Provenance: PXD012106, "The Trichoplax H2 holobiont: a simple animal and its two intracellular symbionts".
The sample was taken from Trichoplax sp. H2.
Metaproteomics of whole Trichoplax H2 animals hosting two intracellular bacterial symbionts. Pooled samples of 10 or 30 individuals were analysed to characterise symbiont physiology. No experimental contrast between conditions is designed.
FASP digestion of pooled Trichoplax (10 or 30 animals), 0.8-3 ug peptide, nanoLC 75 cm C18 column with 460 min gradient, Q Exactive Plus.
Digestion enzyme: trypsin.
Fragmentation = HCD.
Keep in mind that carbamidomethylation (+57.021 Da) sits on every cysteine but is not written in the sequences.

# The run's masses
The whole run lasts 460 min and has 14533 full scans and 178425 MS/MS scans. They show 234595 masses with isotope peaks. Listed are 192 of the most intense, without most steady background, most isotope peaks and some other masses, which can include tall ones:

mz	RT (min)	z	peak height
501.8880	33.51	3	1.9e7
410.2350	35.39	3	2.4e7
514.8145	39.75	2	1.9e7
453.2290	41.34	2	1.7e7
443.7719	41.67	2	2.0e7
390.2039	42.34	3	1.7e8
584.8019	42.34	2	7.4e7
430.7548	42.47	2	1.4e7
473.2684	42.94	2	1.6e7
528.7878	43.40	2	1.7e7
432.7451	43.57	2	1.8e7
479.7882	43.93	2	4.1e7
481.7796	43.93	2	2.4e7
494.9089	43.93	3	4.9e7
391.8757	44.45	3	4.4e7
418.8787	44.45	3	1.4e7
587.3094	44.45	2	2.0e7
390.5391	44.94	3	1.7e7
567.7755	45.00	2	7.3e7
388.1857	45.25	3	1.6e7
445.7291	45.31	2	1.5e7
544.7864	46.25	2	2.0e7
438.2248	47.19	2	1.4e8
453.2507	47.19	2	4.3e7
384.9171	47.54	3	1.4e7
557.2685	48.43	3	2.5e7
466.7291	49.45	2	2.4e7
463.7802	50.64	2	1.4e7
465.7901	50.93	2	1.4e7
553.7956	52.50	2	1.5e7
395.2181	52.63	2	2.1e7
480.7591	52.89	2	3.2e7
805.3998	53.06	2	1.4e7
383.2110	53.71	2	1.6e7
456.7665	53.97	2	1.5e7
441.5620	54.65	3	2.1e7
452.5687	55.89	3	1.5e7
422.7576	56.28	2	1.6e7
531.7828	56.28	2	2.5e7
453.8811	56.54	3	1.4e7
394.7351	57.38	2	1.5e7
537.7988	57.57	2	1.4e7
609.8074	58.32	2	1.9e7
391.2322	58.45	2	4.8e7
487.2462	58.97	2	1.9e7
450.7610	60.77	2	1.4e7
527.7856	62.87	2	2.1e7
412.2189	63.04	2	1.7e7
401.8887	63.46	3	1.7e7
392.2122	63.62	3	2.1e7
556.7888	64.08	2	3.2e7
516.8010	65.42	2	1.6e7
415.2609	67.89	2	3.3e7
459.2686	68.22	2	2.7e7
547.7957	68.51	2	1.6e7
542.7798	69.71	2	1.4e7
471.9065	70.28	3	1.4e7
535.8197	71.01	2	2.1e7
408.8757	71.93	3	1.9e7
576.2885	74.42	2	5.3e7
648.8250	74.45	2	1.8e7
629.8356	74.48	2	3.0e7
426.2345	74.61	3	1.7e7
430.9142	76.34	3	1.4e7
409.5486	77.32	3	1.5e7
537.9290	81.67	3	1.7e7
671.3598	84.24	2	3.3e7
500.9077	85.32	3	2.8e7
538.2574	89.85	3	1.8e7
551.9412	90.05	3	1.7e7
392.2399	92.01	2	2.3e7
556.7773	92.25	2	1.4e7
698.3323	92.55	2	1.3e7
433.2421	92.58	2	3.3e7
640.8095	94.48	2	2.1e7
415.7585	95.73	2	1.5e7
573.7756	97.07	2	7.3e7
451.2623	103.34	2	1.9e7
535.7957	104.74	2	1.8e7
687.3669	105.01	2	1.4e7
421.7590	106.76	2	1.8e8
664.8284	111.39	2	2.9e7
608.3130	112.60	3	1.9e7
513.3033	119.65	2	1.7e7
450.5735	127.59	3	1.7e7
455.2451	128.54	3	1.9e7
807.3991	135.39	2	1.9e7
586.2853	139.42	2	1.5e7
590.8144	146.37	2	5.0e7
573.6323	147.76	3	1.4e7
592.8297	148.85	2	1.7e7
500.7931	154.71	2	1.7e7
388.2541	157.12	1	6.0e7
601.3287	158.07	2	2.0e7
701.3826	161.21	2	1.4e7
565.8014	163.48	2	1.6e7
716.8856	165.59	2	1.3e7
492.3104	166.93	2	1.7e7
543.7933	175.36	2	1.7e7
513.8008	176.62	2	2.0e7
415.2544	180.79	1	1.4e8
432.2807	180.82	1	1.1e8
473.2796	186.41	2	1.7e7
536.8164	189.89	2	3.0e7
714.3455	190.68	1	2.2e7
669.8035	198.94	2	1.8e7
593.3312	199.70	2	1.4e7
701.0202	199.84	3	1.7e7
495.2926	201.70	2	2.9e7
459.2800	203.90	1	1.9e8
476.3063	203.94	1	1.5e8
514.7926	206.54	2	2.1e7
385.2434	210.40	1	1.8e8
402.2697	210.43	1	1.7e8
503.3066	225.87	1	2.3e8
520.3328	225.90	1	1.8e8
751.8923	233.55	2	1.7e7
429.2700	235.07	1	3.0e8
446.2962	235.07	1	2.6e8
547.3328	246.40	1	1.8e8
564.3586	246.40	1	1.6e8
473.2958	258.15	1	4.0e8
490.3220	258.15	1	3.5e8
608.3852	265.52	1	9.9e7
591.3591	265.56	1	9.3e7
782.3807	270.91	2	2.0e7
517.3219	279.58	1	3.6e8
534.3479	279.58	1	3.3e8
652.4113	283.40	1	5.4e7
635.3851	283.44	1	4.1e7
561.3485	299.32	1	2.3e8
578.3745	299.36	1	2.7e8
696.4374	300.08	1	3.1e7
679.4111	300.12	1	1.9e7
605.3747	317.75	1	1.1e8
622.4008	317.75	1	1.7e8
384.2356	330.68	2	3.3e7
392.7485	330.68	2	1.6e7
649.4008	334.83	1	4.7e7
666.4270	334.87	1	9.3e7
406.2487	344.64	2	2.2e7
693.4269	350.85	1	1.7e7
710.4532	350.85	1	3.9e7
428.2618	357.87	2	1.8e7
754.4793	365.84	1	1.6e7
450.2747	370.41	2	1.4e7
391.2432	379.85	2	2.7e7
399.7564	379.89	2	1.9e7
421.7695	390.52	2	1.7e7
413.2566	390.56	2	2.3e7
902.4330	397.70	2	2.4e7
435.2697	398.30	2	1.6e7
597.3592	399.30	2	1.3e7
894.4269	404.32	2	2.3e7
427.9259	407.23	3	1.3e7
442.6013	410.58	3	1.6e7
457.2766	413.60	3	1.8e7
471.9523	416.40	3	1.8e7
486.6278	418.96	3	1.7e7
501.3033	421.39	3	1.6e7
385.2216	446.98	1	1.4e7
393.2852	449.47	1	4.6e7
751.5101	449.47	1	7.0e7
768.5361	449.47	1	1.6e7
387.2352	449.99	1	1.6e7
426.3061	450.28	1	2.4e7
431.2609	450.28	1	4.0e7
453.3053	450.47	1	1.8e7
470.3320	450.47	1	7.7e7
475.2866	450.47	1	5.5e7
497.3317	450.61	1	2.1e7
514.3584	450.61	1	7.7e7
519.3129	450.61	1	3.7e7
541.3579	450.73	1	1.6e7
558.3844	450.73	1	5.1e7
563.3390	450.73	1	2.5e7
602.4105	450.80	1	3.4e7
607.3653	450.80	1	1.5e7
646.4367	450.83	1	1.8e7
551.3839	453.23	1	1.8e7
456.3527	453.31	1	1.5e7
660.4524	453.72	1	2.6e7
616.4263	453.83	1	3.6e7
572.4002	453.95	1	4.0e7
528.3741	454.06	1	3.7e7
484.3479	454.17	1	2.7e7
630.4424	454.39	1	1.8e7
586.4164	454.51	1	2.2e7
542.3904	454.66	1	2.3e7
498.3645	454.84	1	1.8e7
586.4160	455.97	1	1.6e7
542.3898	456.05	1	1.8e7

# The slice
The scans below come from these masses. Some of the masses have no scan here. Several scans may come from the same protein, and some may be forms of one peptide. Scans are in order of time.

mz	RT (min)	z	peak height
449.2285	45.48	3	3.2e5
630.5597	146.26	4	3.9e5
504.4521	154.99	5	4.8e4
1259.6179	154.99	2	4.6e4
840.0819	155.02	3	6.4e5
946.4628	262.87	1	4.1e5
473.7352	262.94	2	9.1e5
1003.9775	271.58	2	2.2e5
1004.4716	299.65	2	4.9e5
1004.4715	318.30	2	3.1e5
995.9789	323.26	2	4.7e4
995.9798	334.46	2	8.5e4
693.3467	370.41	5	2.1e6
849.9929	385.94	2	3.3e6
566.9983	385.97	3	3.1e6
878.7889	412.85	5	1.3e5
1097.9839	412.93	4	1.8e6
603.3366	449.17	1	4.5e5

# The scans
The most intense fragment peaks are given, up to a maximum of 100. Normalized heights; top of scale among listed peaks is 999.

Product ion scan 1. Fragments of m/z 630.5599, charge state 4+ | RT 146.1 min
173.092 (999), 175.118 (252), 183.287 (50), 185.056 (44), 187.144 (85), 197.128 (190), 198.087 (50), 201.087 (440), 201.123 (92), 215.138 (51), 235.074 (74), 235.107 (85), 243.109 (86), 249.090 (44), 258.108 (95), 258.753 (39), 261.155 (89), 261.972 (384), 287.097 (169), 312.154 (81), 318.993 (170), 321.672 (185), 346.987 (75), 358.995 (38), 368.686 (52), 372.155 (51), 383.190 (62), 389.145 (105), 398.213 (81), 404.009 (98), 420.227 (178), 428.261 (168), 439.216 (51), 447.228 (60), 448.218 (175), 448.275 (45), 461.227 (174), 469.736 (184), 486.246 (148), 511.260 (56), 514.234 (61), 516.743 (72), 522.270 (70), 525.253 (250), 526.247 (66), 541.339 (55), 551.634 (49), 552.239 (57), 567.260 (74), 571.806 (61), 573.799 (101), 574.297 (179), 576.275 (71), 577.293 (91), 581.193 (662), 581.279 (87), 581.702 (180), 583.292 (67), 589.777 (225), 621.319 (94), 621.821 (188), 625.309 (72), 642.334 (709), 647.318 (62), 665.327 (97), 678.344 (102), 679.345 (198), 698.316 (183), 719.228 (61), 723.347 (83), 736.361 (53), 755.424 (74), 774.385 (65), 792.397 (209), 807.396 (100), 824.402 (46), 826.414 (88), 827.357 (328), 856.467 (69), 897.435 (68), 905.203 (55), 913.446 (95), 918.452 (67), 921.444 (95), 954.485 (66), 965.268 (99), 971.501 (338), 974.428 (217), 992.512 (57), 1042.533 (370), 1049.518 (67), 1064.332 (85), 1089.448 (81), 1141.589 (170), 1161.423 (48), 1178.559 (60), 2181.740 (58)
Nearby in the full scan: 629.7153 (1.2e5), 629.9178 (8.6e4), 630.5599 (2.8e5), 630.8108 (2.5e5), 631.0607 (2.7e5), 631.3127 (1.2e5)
Putative peptide: AEPSEHTIAANQEVAN(deam)TLPFHNK
Assignment confidence: fairly confident, 90%
Protein: Metallo-beta-lactamase domain-containing protein (TRIADDRAFT_37642, B3RTI2, Trichoplax adhaerens)
Explained peaks:
ion	m/z
a2	173.092
b2	201.087
y2	261.155
y5^2	321.672
y3	398.213
y7-NH3^2	420.227
y8^2	486.246
PSEHT internal	552.239
y5-NH3	625.309
y5	642.334
PSEHTI internal	665.327
y6	755.424
y14^2	792.397
y7	856.467
y8-NH3	954.485
y8	971.501
y9	1042.533
y10	1141.589
b22-NH3^2	1178.559

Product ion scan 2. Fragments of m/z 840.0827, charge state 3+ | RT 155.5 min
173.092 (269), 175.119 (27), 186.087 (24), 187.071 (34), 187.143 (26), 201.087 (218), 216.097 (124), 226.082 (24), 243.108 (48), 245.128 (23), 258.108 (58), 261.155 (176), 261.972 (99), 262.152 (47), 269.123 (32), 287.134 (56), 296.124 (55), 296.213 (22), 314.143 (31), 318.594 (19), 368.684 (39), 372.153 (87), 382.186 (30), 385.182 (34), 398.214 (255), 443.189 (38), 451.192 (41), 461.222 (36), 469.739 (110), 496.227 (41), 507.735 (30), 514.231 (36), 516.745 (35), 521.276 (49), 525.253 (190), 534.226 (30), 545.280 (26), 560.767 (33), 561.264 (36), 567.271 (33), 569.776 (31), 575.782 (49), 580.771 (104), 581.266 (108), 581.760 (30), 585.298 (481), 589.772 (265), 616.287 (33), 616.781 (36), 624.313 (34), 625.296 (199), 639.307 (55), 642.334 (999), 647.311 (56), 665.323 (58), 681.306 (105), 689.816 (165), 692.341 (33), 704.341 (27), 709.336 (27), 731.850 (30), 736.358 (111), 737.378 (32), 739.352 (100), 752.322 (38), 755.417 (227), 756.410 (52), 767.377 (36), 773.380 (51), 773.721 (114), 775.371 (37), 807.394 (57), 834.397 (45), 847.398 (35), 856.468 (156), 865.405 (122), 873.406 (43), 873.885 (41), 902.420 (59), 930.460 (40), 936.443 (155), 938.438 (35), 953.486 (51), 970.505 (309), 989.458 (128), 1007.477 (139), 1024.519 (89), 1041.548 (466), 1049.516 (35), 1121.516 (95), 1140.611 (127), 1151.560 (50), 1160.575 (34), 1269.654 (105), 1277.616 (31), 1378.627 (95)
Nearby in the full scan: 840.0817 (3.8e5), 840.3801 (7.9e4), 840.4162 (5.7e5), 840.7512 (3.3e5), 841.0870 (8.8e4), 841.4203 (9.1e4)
Compared with scan 1, this peptide measures about 0.98 Da lighter. Shared peaks include scan 1's b2, y2, y3, y5, y6 and y7. Moved by the same mass: that scan's y8 to 970.505, y9 to 1041.548, y10 to 1140.611.
Putative peptide: AEPSEHTIAANQEVANTLPFHNK
Assignment confidence: confident, 99%
Protein: Metallo-beta-lactamase domain-containing protein (TRIADDRAFT_37642, B3RTI2, Trichoplax adhaerens)
Explained peaks:
ion	m/z
a2	173.092
AN internal	186.087
b2	201.087
NT internal	216.097
NQ internal	243.108
PF internal	245.128
QE internal	258.108
y2	261.155
ANT-H2O internal	269.123
ANT internal	287.134
ANQ internal	314.143
NQE internal	372.153
PFH internal	382.186
AANQ internal	385.182
y3	398.214
ANQE internal	443.189
PSEH internal	451.192
PFHN internal	496.227
y9^2	521.276
y4	545.280
b11^2	561.264
b12-H2O^2	616.287
b12-NH3^2	616.781
b12^2	625.296
y5	642.334
PSEHTI internal	665.323
b13-NH3^2	681.306
b13^2	689.816
b14^2	739.352
b7	752.322
y6	755.417
p-NH3^3	834.397
b8-H2O	847.398
y7	856.468
b8	865.405
b17-H2O^2	873.406
b17-NH3^2	873.885
b9	936.443
y8-NH3	953.486
y8	970.505
b10-H2O	989.458
b10	1007.477
y9-NH3	1024.519
y9	1041.548
b11	1121.516
y10	1140.611
y11	1269.654
b13	1378.627

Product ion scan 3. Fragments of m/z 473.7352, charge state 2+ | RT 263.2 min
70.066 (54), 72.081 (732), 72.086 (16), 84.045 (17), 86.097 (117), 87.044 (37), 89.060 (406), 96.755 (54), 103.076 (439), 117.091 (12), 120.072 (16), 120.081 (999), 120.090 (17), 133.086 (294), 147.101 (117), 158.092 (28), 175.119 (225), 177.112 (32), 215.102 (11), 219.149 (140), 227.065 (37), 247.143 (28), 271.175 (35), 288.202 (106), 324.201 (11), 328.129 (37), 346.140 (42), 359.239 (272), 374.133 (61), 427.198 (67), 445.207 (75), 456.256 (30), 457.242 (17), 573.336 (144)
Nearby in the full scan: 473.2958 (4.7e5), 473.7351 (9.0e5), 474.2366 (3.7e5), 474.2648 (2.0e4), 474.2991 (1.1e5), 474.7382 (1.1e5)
Putative peptide: (pyro)-QDFVDALR
Assignment confidence: confident, 99%
Protein: Metallo-beta-lactamase domain-containing protein (TRIADDRAFT_37642, B3RTI2, Trichoplax adhaerens)
Explained peaks:
ion	m/z
Imm-V	72.081
a1	84.045
Imm-L/I	86.097
Imm-F	120.081
y1-NH3	158.092
y1	175.119
VD internal	215.102
FV-CO internal	219.149
b2	227.065
FV internal	247.143
y2-NH3	271.175
y2	288.202
a3	346.140
y3	359.239
b3	374.133
y4-H2O	456.256
y4-NH3	457.242
y5	573.336

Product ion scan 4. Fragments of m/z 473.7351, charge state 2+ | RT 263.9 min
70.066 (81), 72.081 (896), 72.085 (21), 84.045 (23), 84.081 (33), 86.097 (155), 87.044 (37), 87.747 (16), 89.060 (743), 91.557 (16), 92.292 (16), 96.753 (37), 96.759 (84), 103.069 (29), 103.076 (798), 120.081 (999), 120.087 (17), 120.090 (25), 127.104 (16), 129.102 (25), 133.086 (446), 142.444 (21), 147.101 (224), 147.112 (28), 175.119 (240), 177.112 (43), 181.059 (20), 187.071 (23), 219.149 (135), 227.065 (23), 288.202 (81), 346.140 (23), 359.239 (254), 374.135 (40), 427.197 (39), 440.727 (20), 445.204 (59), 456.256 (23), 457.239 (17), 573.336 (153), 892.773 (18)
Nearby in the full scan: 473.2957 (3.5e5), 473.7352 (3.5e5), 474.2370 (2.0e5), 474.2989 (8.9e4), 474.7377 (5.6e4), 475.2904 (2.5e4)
Same precursor as scan 3. Shared peaks include scan 3's b2, b3, y1, y2, y3 and y5.
Putative peptide: (pyro)-QDFVDALR
Assignment confidence: confident, 99%
Protein: Metallo-beta-lactamase domain-containing protein (TRIADDRAFT_37642, B3RTI2, Trichoplax adhaerens)
Explained peaks:
ion	m/z
Imm-V	72.081
a1	84.045
Imm-L/I	86.097
Imm-F	120.081
y1	175.119
DA internal	187.071
b2	227.065
y2	288.202
a3	346.140
y3	359.239
b3	374.135
y4-H2O	456.256
y4-NH3	457.239
y5	573.336

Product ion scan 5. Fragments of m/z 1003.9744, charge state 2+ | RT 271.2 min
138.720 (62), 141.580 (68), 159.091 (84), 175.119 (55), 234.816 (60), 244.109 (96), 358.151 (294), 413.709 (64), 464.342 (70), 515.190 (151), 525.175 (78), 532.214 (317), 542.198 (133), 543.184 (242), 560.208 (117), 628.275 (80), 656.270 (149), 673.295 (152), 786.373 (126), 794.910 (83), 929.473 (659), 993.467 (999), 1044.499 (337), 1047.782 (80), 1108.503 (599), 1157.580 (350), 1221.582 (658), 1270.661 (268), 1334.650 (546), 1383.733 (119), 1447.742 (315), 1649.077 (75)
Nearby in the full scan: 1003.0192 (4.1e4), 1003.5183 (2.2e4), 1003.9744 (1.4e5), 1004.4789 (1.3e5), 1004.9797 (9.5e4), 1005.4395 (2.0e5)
Putative peptide: SDNGWIIIDPM(ox)TATETAR
Assignment confidence: fairly confident, 90%
Protein: Metallo-beta-lactamase domain-containing protein (TRIADDRAFT_37642, B3RTI2, Trichoplax adhaerens)
Explained peaks:
ion	m/z
Imm-W	159.091
y1	175.119
GW internal	244.109
NGW internal	358.151
a5	532.214
b5-H2O	542.198
b5-NH3	543.184
b5	560.208
b6-NH3	656.270
b6	673.295
b7	786.373
y9-CH4SO	929.473
y9	993.467
y10-CH4SO	1044.499
y10	1108.503
y11-CH4SO	1157.580
y11	1221.582
y12-CH4SO	1270.661
y12	1334.650
y13	1447.742

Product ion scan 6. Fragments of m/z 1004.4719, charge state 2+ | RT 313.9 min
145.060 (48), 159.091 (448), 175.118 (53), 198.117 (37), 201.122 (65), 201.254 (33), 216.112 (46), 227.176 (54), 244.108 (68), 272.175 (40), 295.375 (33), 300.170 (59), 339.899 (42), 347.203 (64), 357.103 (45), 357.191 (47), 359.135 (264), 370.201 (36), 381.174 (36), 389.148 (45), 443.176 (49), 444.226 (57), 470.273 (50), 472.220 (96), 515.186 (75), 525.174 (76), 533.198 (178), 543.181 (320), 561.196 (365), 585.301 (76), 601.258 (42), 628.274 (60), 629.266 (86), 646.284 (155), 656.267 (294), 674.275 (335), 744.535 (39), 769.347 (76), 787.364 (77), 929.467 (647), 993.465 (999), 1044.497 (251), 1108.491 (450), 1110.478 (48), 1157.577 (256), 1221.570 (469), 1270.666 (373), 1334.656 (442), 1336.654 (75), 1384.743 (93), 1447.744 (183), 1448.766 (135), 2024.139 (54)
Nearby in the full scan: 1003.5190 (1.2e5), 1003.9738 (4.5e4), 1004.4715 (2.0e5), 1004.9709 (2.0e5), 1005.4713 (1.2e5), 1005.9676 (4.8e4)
Compared with scan 5, this peptide measures about 1.00 Da heavier. Recurring here: scan 5's y1, y9, y10, y11, y12 and y13. Moved by the same mass: scan 5's b5 to 561.196, b6 to 674.275, b7 to 787.364.
Putative peptide: SDN(deam)GWIIIDPM(ox)TATETAR
Assignment confidence: fairly confident, 85%
Protein: Metallo-beta-lactamase domain-containing protein (TRIADDRAFT_37642, B3RTI2, Trichoplax adhaerens)
Explained peaks:
ion	m/z
Imm-W	159.091
y1	175.118
GW-CO internal	216.112
II internal	227.176
GW internal	244.108
WI-CO internal	272.175
WI internal	300.170
y3	347.203
b4-H2O	357.103
GWI internal	357.191
N(deam)GW internal	359.135
GWII internal	470.273
N(deam)GWI internal	472.220
a5	533.198
b5-H2O	543.181
b5	561.196
a6	646.284
b6-H2O	656.267
b6	674.275
b7-H2O	769.347
b7	787.364
y9-CH4SO	929.467
y9	993.465
y10-CH4SO	1044.497
y10	1108.491
y11-CH4SO	1157.577
y11	1221.570
y12-CH4SO	1270.666
y12	1334.656
y13	1447.744

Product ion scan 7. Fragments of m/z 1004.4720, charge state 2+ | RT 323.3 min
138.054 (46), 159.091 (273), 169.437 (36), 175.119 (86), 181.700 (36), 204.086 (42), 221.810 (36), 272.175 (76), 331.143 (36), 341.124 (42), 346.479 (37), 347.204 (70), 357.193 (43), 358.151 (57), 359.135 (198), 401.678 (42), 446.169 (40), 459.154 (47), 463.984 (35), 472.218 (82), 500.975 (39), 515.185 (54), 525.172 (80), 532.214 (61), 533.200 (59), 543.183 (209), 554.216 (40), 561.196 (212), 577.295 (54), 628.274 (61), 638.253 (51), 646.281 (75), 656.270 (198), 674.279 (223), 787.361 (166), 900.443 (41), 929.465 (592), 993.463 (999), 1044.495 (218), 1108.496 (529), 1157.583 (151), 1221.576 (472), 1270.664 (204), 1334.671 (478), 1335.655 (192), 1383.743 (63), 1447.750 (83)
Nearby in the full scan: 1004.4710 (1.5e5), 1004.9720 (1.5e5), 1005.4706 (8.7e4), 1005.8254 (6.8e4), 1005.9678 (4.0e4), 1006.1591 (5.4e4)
Same precursor as scan 6, but 9 min later. Shared peaks include that scan's b7, y1, y3, y9, y10, y11, y12 and y13.
Putative peptide: SDN(deam)GWIIIDPM(ox)TATETAR
Assignment confidence: fairly confident, 85%
Protein: Metallo-beta-lactamase domain-containing protein (TRIADDRAFT_37642, B3RTI2, Trichoplax adhaerens)
Explained peaks:
ion	m/z
Imm-W	159.091
y1	175.119
y3	347.204
GWI internal	357.193
N(deam)GW internal	359.135
N(deam)GWI internal	472.218
a5	533.200
b5-H2O	543.183
b5	561.196
y5	577.295
a6	646.281
b6-H2O	656.270
b6	674.279
b7	787.361
b8	900.443
y9-CH4SO	929.465
y9	993.463
y10-CH4SO	1044.495
y10	1108.496
y11-CH4SO	1157.583
y11	1221.576
y12-CH4SO	1270.664
y12	1334.671
y13-CH4SO	1383.743
y13	1447.750

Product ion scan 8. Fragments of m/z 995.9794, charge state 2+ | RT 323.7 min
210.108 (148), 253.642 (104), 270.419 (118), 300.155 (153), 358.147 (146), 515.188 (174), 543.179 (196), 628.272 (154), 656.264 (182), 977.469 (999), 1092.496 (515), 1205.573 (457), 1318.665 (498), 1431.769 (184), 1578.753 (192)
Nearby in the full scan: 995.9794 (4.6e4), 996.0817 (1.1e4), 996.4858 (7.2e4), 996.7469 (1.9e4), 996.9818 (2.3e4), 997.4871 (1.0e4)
Relative to scan 5, the neutral mass is about 15.99 Da lighter. Shifted by that mass: that scan's y9 to 977.469, y10 to 1092.496, y11 to 1205.573, y12 to 1318.665.
Putative peptide: SDNGWIIIDPMTATETAR
Assignment confidence: fairly confident, 90%
Protein: Metallo-beta-lactamase domain-containing protein (TRIADDRAFT_37642, B3RTI2, Trichoplax adhaerens)
Explained peaks:
ion	m/z
NGW internal	358.147
b5-NH3	543.179
b6-NH3	656.264
y9	977.469
y10	1092.496
y11	1205.573
y12	1318.665

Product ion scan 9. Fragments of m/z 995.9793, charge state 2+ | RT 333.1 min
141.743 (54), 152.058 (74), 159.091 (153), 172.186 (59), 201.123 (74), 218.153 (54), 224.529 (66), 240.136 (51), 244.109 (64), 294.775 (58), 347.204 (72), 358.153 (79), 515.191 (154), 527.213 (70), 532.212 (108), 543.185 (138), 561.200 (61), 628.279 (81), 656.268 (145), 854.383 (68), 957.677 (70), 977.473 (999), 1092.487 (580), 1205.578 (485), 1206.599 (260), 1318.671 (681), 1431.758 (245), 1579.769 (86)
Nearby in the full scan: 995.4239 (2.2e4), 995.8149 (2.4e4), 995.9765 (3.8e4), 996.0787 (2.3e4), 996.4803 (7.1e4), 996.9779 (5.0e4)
The same precursor as scan 8, but 9 min later. Shared peaks include scan 8's y9, y10, y11 and y12.
Putative peptide: SDNGWIIIDPMTATETAR
Assignment confidence: fairly confident, 90%
Protein: Metallo-beta-lactamase domain-containing protein (TRIADDRAFT_37642, B3RTI2, Trichoplax adhaerens)
Explained peaks:
ion	m/z
Imm-W	159.091
GW internal	244.109
y3	347.204
NGW internal	358.153
b5-NH3	543.185
b6-NH3	656.268
y9	977.473
y10	1092.487
y11	1205.578
y12	1318.671
y13	1431.758

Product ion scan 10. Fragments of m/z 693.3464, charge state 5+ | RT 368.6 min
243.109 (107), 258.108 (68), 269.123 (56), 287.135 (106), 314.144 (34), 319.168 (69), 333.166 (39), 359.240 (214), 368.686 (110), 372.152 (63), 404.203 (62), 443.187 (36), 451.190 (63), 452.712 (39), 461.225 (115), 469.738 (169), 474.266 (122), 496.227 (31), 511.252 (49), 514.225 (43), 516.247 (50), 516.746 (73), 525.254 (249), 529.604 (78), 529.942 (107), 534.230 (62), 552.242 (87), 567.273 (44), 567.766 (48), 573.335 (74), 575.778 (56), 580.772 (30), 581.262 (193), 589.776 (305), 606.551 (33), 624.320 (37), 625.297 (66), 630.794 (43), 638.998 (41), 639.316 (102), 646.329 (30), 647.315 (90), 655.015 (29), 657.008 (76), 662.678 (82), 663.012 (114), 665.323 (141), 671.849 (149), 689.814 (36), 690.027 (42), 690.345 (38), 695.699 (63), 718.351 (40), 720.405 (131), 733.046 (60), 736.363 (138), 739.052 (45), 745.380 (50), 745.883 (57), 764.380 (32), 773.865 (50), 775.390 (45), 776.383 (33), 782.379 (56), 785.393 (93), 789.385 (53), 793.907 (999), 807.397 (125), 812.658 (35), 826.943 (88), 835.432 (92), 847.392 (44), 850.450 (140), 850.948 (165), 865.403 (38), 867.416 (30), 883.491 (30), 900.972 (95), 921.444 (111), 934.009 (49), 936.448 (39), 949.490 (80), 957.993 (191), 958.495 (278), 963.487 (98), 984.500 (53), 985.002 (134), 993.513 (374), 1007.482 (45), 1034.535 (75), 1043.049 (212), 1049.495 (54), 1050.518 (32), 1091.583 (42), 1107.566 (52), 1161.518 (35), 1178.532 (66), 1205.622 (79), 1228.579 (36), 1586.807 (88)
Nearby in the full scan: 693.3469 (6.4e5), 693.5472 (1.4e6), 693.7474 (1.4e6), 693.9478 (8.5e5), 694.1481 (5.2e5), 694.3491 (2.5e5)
Compared with scan 2, the neutral mass is about 944.47 Da heavier. The peaks in common include scan 2's b8, b9, b10, b12^2 and b13^2. Shifted by that mass, divided by the ion's charge: scan 2's y2 to 1205.622 (y10 here), y5 to 1586.807 (y13 here), y9^2 to 993.513 (y17^2 here).
Putative peptide: AEPSEHTIAANQEVANTLPFHNKQDFVDALR
Assignment confidence: confident, 99%
Protein: Metallo-beta-lactamase domain-containing protein (TRIADDRAFT_37642, B3RTI2, Trichoplax adhaerens)
Explained peaks:
ion	m/z
NQ internal	243.109
QE internal	258.108
ANT-H2O internal	269.123
ANT internal	287.135
ANQ internal	314.144
y3	359.240
NQE internal	372.152
ANQE internal	443.187
PSEH internal	451.190
y4	474.266
PFHN internal	496.227
y13^3	529.604
y13^3 13C	529.942
PSEHT internal	552.242
y5	573.335
PFHNK internal	624.320
b12^2	625.297
y16^3	638.998
y17^3	662.678
y17^3 13C	663.012
PSEHTI internal	665.323
y11^2	671.849
b13^2	689.814
y18^3	695.699
y6	720.405
y12^2	745.380
y12^2 13C	745.883
y13-NH3^2	785.393
y13^2	793.907
y7	835.432
b8-H2O	847.392
y14^2	850.450
y14^2 13C	850.948
b8	865.403
y15^2	900.972
b9	936.448
y16-NH3^2	949.490
y16^2	957.993
y16^2 13C	958.495
y8	963.487
y17-H2O^2	984.500
y17-NH3^2	985.002
y17^2	993.513
b10	1007.482
y18-NH3^2	1034.535
y18^2	1043.049
y9	1091.583
y19^2	1107.566
y10	1205.622
y13	1586.807

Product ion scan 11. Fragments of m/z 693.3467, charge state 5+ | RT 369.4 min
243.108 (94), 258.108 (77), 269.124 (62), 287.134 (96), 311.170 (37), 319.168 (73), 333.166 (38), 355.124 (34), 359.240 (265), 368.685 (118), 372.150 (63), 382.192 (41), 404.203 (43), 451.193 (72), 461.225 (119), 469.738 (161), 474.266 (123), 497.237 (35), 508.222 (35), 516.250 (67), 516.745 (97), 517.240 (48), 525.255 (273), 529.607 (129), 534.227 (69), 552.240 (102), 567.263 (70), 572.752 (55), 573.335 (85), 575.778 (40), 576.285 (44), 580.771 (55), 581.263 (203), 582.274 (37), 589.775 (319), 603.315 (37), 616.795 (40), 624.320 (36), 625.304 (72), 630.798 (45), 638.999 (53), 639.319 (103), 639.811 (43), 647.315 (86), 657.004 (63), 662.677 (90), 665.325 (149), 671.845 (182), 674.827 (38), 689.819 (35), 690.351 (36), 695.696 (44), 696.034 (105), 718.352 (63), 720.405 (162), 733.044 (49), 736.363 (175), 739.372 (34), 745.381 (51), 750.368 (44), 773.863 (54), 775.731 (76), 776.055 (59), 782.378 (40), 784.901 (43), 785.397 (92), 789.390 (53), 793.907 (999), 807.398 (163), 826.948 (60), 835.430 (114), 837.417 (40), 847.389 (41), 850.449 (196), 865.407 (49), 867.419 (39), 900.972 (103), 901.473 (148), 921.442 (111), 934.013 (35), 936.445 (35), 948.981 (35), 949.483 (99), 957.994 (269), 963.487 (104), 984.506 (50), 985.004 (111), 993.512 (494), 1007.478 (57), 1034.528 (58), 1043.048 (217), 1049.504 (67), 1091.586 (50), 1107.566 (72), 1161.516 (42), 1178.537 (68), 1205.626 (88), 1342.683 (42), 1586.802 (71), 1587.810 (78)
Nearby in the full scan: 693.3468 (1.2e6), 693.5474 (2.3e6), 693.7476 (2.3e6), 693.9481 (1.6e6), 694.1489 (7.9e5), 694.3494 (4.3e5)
The same precursor as scan 10. The peaks in common include scan 10's y15^2, y16^2, y16^3, y17^2, y17^3, y18^2, y18^3 and y19^2.
Putative peptide: AEPSEHTIAANQEVANTLPFHNKQDFVDALR
Assignment confidence: confident, 99%
Protein: Metallo-beta-lactamase domain-containing protein (TRIADDRAFT_37642, B3RTI2, Trichoplax adhaerens)
Explained peaks:
ion	m/z
NQ internal	243.108
QE internal	258.108
ANT-H2O internal	269.124
ANT internal	287.134
y3	359.240
NQE internal	372.150
PSEH internal	451.193
y4	474.266
y13^3	529.607
PSEHT internal	552.240
y5	573.335
y10^2	603.315
y16^3	638.999
y17^3	662.677
PSEHTI internal	665.325
y11^2	671.845
b13^2	689.819
y18^3	695.696
y18^3 13C	696.034
y6	720.405
y12^2	745.381
y13-H2O^2	784.901
y13-NH3^2	785.397
y13^2	793.907
y7	835.430
b8-H2O	847.389
y14^2	850.449
b8	865.407
y15^2	900.972
y15^2 13C	901.473
b9	936.445
y16-H2O^2	948.981
y16-NH3^2	949.483
y16^2	957.994
y8	963.487
y17-H2O^2	984.506
y17-NH3^2	985.004
y17^2	993.512
b10	1007.478
y18-NH3^2	1034.528
y18^2	1043.048
y9	1091.586
y19^2	1107.566
y10	1205.626
y11	1342.683
y13	1586.802
y13 13C	1587.810

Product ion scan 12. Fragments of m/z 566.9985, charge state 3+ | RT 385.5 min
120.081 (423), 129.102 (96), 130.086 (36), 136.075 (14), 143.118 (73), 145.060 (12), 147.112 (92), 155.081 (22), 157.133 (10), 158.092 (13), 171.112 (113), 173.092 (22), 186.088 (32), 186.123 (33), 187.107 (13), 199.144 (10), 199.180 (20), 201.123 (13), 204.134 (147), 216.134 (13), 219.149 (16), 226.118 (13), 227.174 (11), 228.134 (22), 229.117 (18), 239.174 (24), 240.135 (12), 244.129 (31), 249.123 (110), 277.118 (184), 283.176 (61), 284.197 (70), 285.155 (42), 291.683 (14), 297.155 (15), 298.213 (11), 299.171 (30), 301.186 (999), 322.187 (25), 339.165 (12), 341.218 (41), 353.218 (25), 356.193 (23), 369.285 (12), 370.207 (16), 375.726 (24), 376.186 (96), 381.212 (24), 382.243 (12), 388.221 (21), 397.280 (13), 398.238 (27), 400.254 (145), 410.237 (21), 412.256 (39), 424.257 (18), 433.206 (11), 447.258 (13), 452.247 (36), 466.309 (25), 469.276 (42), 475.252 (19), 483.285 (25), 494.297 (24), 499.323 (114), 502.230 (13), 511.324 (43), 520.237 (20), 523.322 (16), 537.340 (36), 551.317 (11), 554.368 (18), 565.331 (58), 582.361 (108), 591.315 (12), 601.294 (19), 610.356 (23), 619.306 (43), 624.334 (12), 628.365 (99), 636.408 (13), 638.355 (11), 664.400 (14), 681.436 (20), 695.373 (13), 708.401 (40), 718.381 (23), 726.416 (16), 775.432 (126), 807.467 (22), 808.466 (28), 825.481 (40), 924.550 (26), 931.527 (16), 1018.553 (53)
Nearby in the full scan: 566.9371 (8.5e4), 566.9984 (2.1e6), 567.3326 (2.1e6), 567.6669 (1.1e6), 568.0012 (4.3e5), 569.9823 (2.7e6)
Putative peptide: VALLNAVSGVFEVVPGK
Assignment confidence: confident, 99%
Protein: Metallo-beta-lactamase domain-containing protein (TRIADDRAFT_37642, B3RTI2, Trichoplax adhaerens)
Explained peaks:
ion	m/z
Imm-F	120.081
y1-H2O	129.102
y1-NH3	130.086
a2	143.118
SG internal	145.060
y1	147.112
PG internal	155.081
NA-CO internal	158.092
b2	171.112
NA internal	186.088
y2-H2O	186.123
y2-NH3	187.107
VV internal	199.144
LL-CO internal	199.180
EV-CO internal	201.123
y2	204.134
VSG-H2O internal	226.118
LL internal	227.174
LN internal	228.134
EV internal	229.117
VSG internal	244.129
FE-CO internal	249.123
FE internal	277.118
y3-H2O	283.176
b3	284.197
NAV internal	285.155
ALL internal	298.213
LNA internal	299.171
y3	301.186
LLN internal	341.218
VVPG internal	353.218
a4	369.285
VFE internal	376.186
y4-H2O	382.243
y7^2	388.221
b4	397.280
LNAV internal	398.238
y4	400.254
ALLN internal	412.256
GVFE internal	433.206
VFEV internal	475.252
b5-NH3	494.297
y5	499.323
b5	511.324
a6	554.368
b6-NH3	565.331
b6	582.361
y6-H2O	610.356
y6	628.365
b7-NH3	664.400
y14^2	708.401
y7	775.432
b9-H2O	807.467
b9	825.481
b10	924.550
y9	931.527
y10	1018.553

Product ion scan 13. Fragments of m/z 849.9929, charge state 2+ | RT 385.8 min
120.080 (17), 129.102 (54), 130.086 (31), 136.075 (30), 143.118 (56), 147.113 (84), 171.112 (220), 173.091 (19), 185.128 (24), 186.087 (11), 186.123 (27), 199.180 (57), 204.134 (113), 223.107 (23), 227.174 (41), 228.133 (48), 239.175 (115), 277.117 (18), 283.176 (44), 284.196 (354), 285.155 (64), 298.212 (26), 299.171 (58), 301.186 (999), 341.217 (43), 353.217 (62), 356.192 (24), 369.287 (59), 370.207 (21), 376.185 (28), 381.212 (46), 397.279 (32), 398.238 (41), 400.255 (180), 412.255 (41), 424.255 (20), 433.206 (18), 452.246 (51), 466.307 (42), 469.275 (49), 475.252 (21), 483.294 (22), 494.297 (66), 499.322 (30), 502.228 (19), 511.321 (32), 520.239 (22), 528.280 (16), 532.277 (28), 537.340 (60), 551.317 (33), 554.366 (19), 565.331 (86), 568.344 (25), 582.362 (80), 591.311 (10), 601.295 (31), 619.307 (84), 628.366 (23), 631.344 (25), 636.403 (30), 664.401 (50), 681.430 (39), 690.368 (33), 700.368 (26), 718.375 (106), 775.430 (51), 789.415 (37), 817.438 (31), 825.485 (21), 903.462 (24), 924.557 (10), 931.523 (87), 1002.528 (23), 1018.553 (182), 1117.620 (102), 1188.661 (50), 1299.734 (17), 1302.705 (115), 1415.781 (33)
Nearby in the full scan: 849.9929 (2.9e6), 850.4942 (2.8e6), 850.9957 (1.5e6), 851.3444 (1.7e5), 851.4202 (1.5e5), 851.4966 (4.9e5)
Same neutral mass as scan 12, at another charge and at about the same time. Shared peaks include that scan's y2, y3, y4, y5, y6, y7, y9 and y10.
Putative peptide: VALLNAVSGVFEVVPGK
Assignment confidence: confident, 99%
Protein: Metallo-beta-lactamase domain-containing protein (TRIADDRAFT_37642, B3RTI2, Trichoplax adhaerens)
Explained peaks:
ion	m/z
Imm-F	120.080
y1-H2O	129.102
y1-NH3	130.086
a2	143.118
y1	147.113
b2	171.112
AL internal	185.128
NA internal	186.087
y2-H2O	186.123
LL-CO internal	199.180
y2	204.134
LL internal	227.174
LN internal	228.133
FE internal	277.117
y3-H2O	283.176
b3	284.196
NAV internal	285.155
ALL internal	298.212
LNA internal	299.171
y3	301.186
LLN internal	341.217
VVPG internal	353.217
a4	369.287
VFE internal	376.185
b4	397.279
LNAV internal	398.238
y4	400.255
ALLN internal	412.255
GVFE internal	433.206
VFEV internal	475.252
b5-NH3	494.297
y5	499.322
b5	511.321
a6	554.366
b6-NH3	565.331
b6	582.362
y6	628.366
b7-NH3	664.401
b7	681.430
y7	775.430
b9	825.485
b10	924.557
y9	931.523
y10	1018.553
y11	1117.620
y12	1188.661
b13	1299.734
y13	1302.705
y14	1415.781

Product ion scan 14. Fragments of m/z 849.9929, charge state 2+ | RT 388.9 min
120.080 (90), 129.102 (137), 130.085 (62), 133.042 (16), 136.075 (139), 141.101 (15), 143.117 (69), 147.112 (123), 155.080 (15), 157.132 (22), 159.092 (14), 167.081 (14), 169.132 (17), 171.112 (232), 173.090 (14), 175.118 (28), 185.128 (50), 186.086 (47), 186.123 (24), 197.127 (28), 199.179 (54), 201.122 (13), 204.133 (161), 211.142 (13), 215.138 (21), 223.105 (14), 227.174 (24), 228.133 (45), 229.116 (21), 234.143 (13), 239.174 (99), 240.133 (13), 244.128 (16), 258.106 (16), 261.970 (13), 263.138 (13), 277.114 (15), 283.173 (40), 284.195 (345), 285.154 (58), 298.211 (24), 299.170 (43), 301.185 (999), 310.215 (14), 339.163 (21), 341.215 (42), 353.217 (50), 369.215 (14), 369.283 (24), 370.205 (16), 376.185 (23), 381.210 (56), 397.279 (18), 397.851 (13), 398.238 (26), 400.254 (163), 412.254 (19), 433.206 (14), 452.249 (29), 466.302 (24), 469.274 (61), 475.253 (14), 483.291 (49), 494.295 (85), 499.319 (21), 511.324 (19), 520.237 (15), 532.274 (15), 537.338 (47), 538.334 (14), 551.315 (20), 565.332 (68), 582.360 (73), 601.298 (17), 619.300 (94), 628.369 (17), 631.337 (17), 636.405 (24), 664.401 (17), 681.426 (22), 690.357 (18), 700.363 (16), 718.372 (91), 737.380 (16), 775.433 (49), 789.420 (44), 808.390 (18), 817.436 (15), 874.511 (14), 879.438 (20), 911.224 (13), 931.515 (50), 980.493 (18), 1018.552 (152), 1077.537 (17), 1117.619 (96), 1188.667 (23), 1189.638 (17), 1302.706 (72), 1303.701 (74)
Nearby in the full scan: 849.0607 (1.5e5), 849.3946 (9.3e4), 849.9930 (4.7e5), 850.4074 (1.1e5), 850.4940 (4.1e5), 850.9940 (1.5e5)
Same precursor as scan 13, but 3 min later. Recurring here: scan 13's y5, y6, y7, y9, y10, y11, y12 and y13.
Putative peptide: VALLNAVSGVFEVVPGK
Assignment confidence: confident, 99%
Protein: Metallo-beta-lactamase domain-containing protein (TRIADDRAFT_37642, B3RTI2, Trichoplax adhaerens)
Explained peaks:
ion	m/z
Imm-F	120.080
y1-H2O	129.102
y1-NH3	130.085
a2	143.117
y1	147.112
PG internal	155.080
AL-CO internal	157.132
VP-CO internal	169.132
b2	171.112
AL internal	185.128
NA internal	186.086
y2-H2O	186.123
VP internal	197.127
LL-CO internal	199.179
EV-CO internal	201.122
y2	204.133
LL internal	227.174
LN internal	228.133
EV internal	229.116
VSG internal	244.128
FE internal	277.114
y3-H2O	283.173
b3	284.195
NAV internal	285.154
ALL internal	298.211
LNA internal	299.170
y3	301.185
LLN internal	341.215
VVPG internal	353.217
a4	369.283
VFE internal	376.185
b4	397.279
LNAV internal	398.238
y4	400.254
ALLN internal	412.254
GVFE internal	433.206
VFEV internal	475.253
b5-NH3	494.295
y5	499.319
b5	511.324
b6-NH3	565.332
b6	582.360
y6	628.369
b7-NH3	664.401
b7	681.426
y7	775.433
y8	874.511
y9	931.515
y10	1018.552
y11	1117.619
y12	1188.667
y13	1302.706
y13 13C	1303.701

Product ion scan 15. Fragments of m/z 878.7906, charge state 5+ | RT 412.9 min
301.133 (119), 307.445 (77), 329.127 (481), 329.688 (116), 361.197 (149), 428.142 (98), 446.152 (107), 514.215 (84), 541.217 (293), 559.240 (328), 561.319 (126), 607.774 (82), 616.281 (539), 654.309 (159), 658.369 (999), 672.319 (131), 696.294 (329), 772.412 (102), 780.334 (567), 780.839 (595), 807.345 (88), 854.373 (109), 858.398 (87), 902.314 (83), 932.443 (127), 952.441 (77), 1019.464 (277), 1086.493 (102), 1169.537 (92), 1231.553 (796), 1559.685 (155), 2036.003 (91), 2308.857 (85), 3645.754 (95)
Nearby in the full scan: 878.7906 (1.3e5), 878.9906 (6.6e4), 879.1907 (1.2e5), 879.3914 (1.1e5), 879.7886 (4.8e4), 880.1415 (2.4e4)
Putative peptide: DGTGELVWDLTQYDFQQQLDDNTFPACPDSCNPSLWR via the M+1 peak
Assignment confidence: leaning, 80%
Runners-up: DGTGEVLWDLTQYDFQQQLDDNTFPACPDSCNPSLWR via the M+1 peak, doubtful, 5%
These differ by one swap of neighbours.
Protein: Metallo-beta-lactamase domain-containing protein (TRIADDRAFT_37642, B3RTI2, Trichoplax adhaerens), if the peptide is right
Explained peaks under the best match:
ion	m/z
PAC internal	329.127
y5^2	329.688
y2	361.197
DDNT internal	446.152
y9-NH3^2	559.240
y4	561.319
y10-NH3^2	607.774
y10^2	616.281
b7-H2O	654.309
y5	658.369
b7	672.319
y11^2	696.294
y6	772.412
y13^2	780.334
y13^2 13C	780.839
b8	858.398
y7	932.443
y8	1019.464
b11-H2O	1169.537
y10	1231.553
y13	1559.685

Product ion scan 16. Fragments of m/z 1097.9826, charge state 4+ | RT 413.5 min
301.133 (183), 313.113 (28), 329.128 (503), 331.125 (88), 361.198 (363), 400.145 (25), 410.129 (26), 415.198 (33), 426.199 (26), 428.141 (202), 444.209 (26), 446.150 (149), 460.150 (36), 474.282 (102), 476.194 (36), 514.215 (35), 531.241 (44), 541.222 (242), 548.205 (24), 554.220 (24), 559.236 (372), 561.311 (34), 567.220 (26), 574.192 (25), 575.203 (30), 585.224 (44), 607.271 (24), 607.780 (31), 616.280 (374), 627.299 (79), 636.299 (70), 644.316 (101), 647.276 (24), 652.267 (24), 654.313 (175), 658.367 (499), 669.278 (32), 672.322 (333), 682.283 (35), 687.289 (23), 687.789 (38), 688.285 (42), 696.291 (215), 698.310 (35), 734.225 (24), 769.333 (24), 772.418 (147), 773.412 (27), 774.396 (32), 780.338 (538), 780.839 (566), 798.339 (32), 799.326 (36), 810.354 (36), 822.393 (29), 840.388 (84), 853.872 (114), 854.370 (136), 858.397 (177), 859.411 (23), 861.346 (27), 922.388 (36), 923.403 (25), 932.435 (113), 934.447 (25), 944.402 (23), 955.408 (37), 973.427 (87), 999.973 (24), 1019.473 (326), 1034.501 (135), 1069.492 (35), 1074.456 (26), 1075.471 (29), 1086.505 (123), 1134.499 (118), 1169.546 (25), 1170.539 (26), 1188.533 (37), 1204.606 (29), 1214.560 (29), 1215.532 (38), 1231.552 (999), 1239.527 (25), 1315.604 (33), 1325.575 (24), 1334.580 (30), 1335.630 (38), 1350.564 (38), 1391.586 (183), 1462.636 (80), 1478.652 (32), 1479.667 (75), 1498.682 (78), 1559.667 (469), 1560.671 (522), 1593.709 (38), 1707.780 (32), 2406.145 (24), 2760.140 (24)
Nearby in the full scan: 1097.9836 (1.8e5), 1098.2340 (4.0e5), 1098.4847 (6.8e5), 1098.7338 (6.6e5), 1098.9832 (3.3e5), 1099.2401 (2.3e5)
Putative peptide: DGTGEVLWDLTQYDFQQQLDDNTFPACPDSCNPSLWR
Assignment confidence: tentative, 45%
Runners-up: DGTGELVWDLTQYDFQQQLDDNTFPACPDSCNPSLWR, doubtful, 25%
These differ by one swap of neighbours.
Explained peaks under the best match:
ion	m/z
b4-H2O	313.113
PAC internal	329.128
b4	331.125
y2	361.198
LWD internal	415.198
DDNT internal	446.150
CPDS internal	460.150
y3	474.282
FPAC internal	476.194
a6	531.241
b6-H2O	541.222
QYDF internal	554.220
b6	559.236
y4	561.311
PDSCN internal	574.192
y10-H2O^2	607.271
y10^2	616.280
b7-H2O	654.313
y5	658.367
b7	672.322
y11-H2O^2	687.289
y11-NH3^2	687.789
y11-NH3^2 13C	688.285
y11^2	696.291
y6	772.418
y13^2	780.338
y13^2 13C	780.839
b8-H2O	840.388
y14^2	853.872
y14^2 13C	854.370
b8	858.397
y7	932.435
b9-H2O	955.408
b9	973.427
y8	1019.473
b10	1086.505
y9	1134.499
b11-H2O	1169.546
b11-H2O 13C	1170.539
y10	1231.552
b12	1315.604
y11	1391.586
y12	1462.636
y13	1559.667
y13 13C	1560.671
b14	1593.709

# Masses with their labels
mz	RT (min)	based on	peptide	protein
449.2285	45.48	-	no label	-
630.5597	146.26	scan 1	AEPSEHTIAANQEVAN(deam)TLPFHNK	Metallo-beta-lactamase domain-containing protein (B3RTI2)
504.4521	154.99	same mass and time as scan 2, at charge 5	AEPSEHTIAANQEVANTLPFHNK	Metallo-beta-lactamase domain-containing protein (B3RTI2)
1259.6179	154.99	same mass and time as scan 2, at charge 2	AEPSEHTIAANQEVANTLPFHNK	Metallo-beta-lactamase domain-containing protein (B3RTI2)
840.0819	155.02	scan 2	AEPSEHTIAANQEVANTLPFHNK	Metallo-beta-lactamase domain-containing protein (B3RTI2)
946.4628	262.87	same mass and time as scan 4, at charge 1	(pyro)-QDFVDALR	Metallo-beta-lactamase domain-containing protein (B3RTI2)
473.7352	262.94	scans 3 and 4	(pyro)-QDFVDALR	Metallo-beta-lactamase domain-containing protein (B3RTI2)
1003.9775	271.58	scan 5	SDNGWIIIDPM(ox)TATETAR	Metallo-beta-lactamase domain-containing protein (B3RTI2)
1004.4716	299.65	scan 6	SDN(deam)GWIIIDPM(ox)TATETAR	Metallo-beta-lactamase domain-containing protein (B3RTI2)
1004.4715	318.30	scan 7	SDN(deam)GWIIIDPM(ox)TATETAR	Metallo-beta-lactamase domain-containing protein (B3RTI2)
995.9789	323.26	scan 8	SDNGWIIIDPMTATETAR	Metallo-beta-lactamase domain-containing protein (B3RTI2)
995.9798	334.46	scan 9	SDNGWIIIDPMTATETAR	Metallo-beta-lactamase domain-containing protein (B3RTI2)
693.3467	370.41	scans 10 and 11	AEPSEHTIAANQEVANTLPFHNKQDFVDALR	Metallo-beta-lactamase domain-containing protein (B3RTI2)
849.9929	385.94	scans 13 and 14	VALLNAVSGVFEVVPGK	Metallo-beta-lactamase domain-containing protein (B3RTI2)
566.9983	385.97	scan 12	VALLNAVSGVFEVVPGK	Metallo-beta-lactamase domain-containing protein (B3RTI2)
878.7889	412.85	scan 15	DGTGELVWDLTQYDFQQQLDDNTFPACPDSCNPSLWR via the M+1 peak (uncertain)	Metallo-beta-lactamase domain-containing protein (B3RTI2), if the peptide is right
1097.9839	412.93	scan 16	DGTGEVLWDLTQYDFQQQLDDNTFPACPDSCNPSLWR (only a guess)	-
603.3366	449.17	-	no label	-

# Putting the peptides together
- Scans 1, 2, 3, 4, 5, 6, 7, 8, 9, 10, 11, 12, 13 and 14: 5 peptides of Metallo-beta-lactamase domain-containing protein (TRIADDRAFT_37642, B3RTI2, Trichoplax adhaerens). These scans cover residues 4-34, 85-101 and 118-135 of its 697 residues. Scan 15 may belong here too.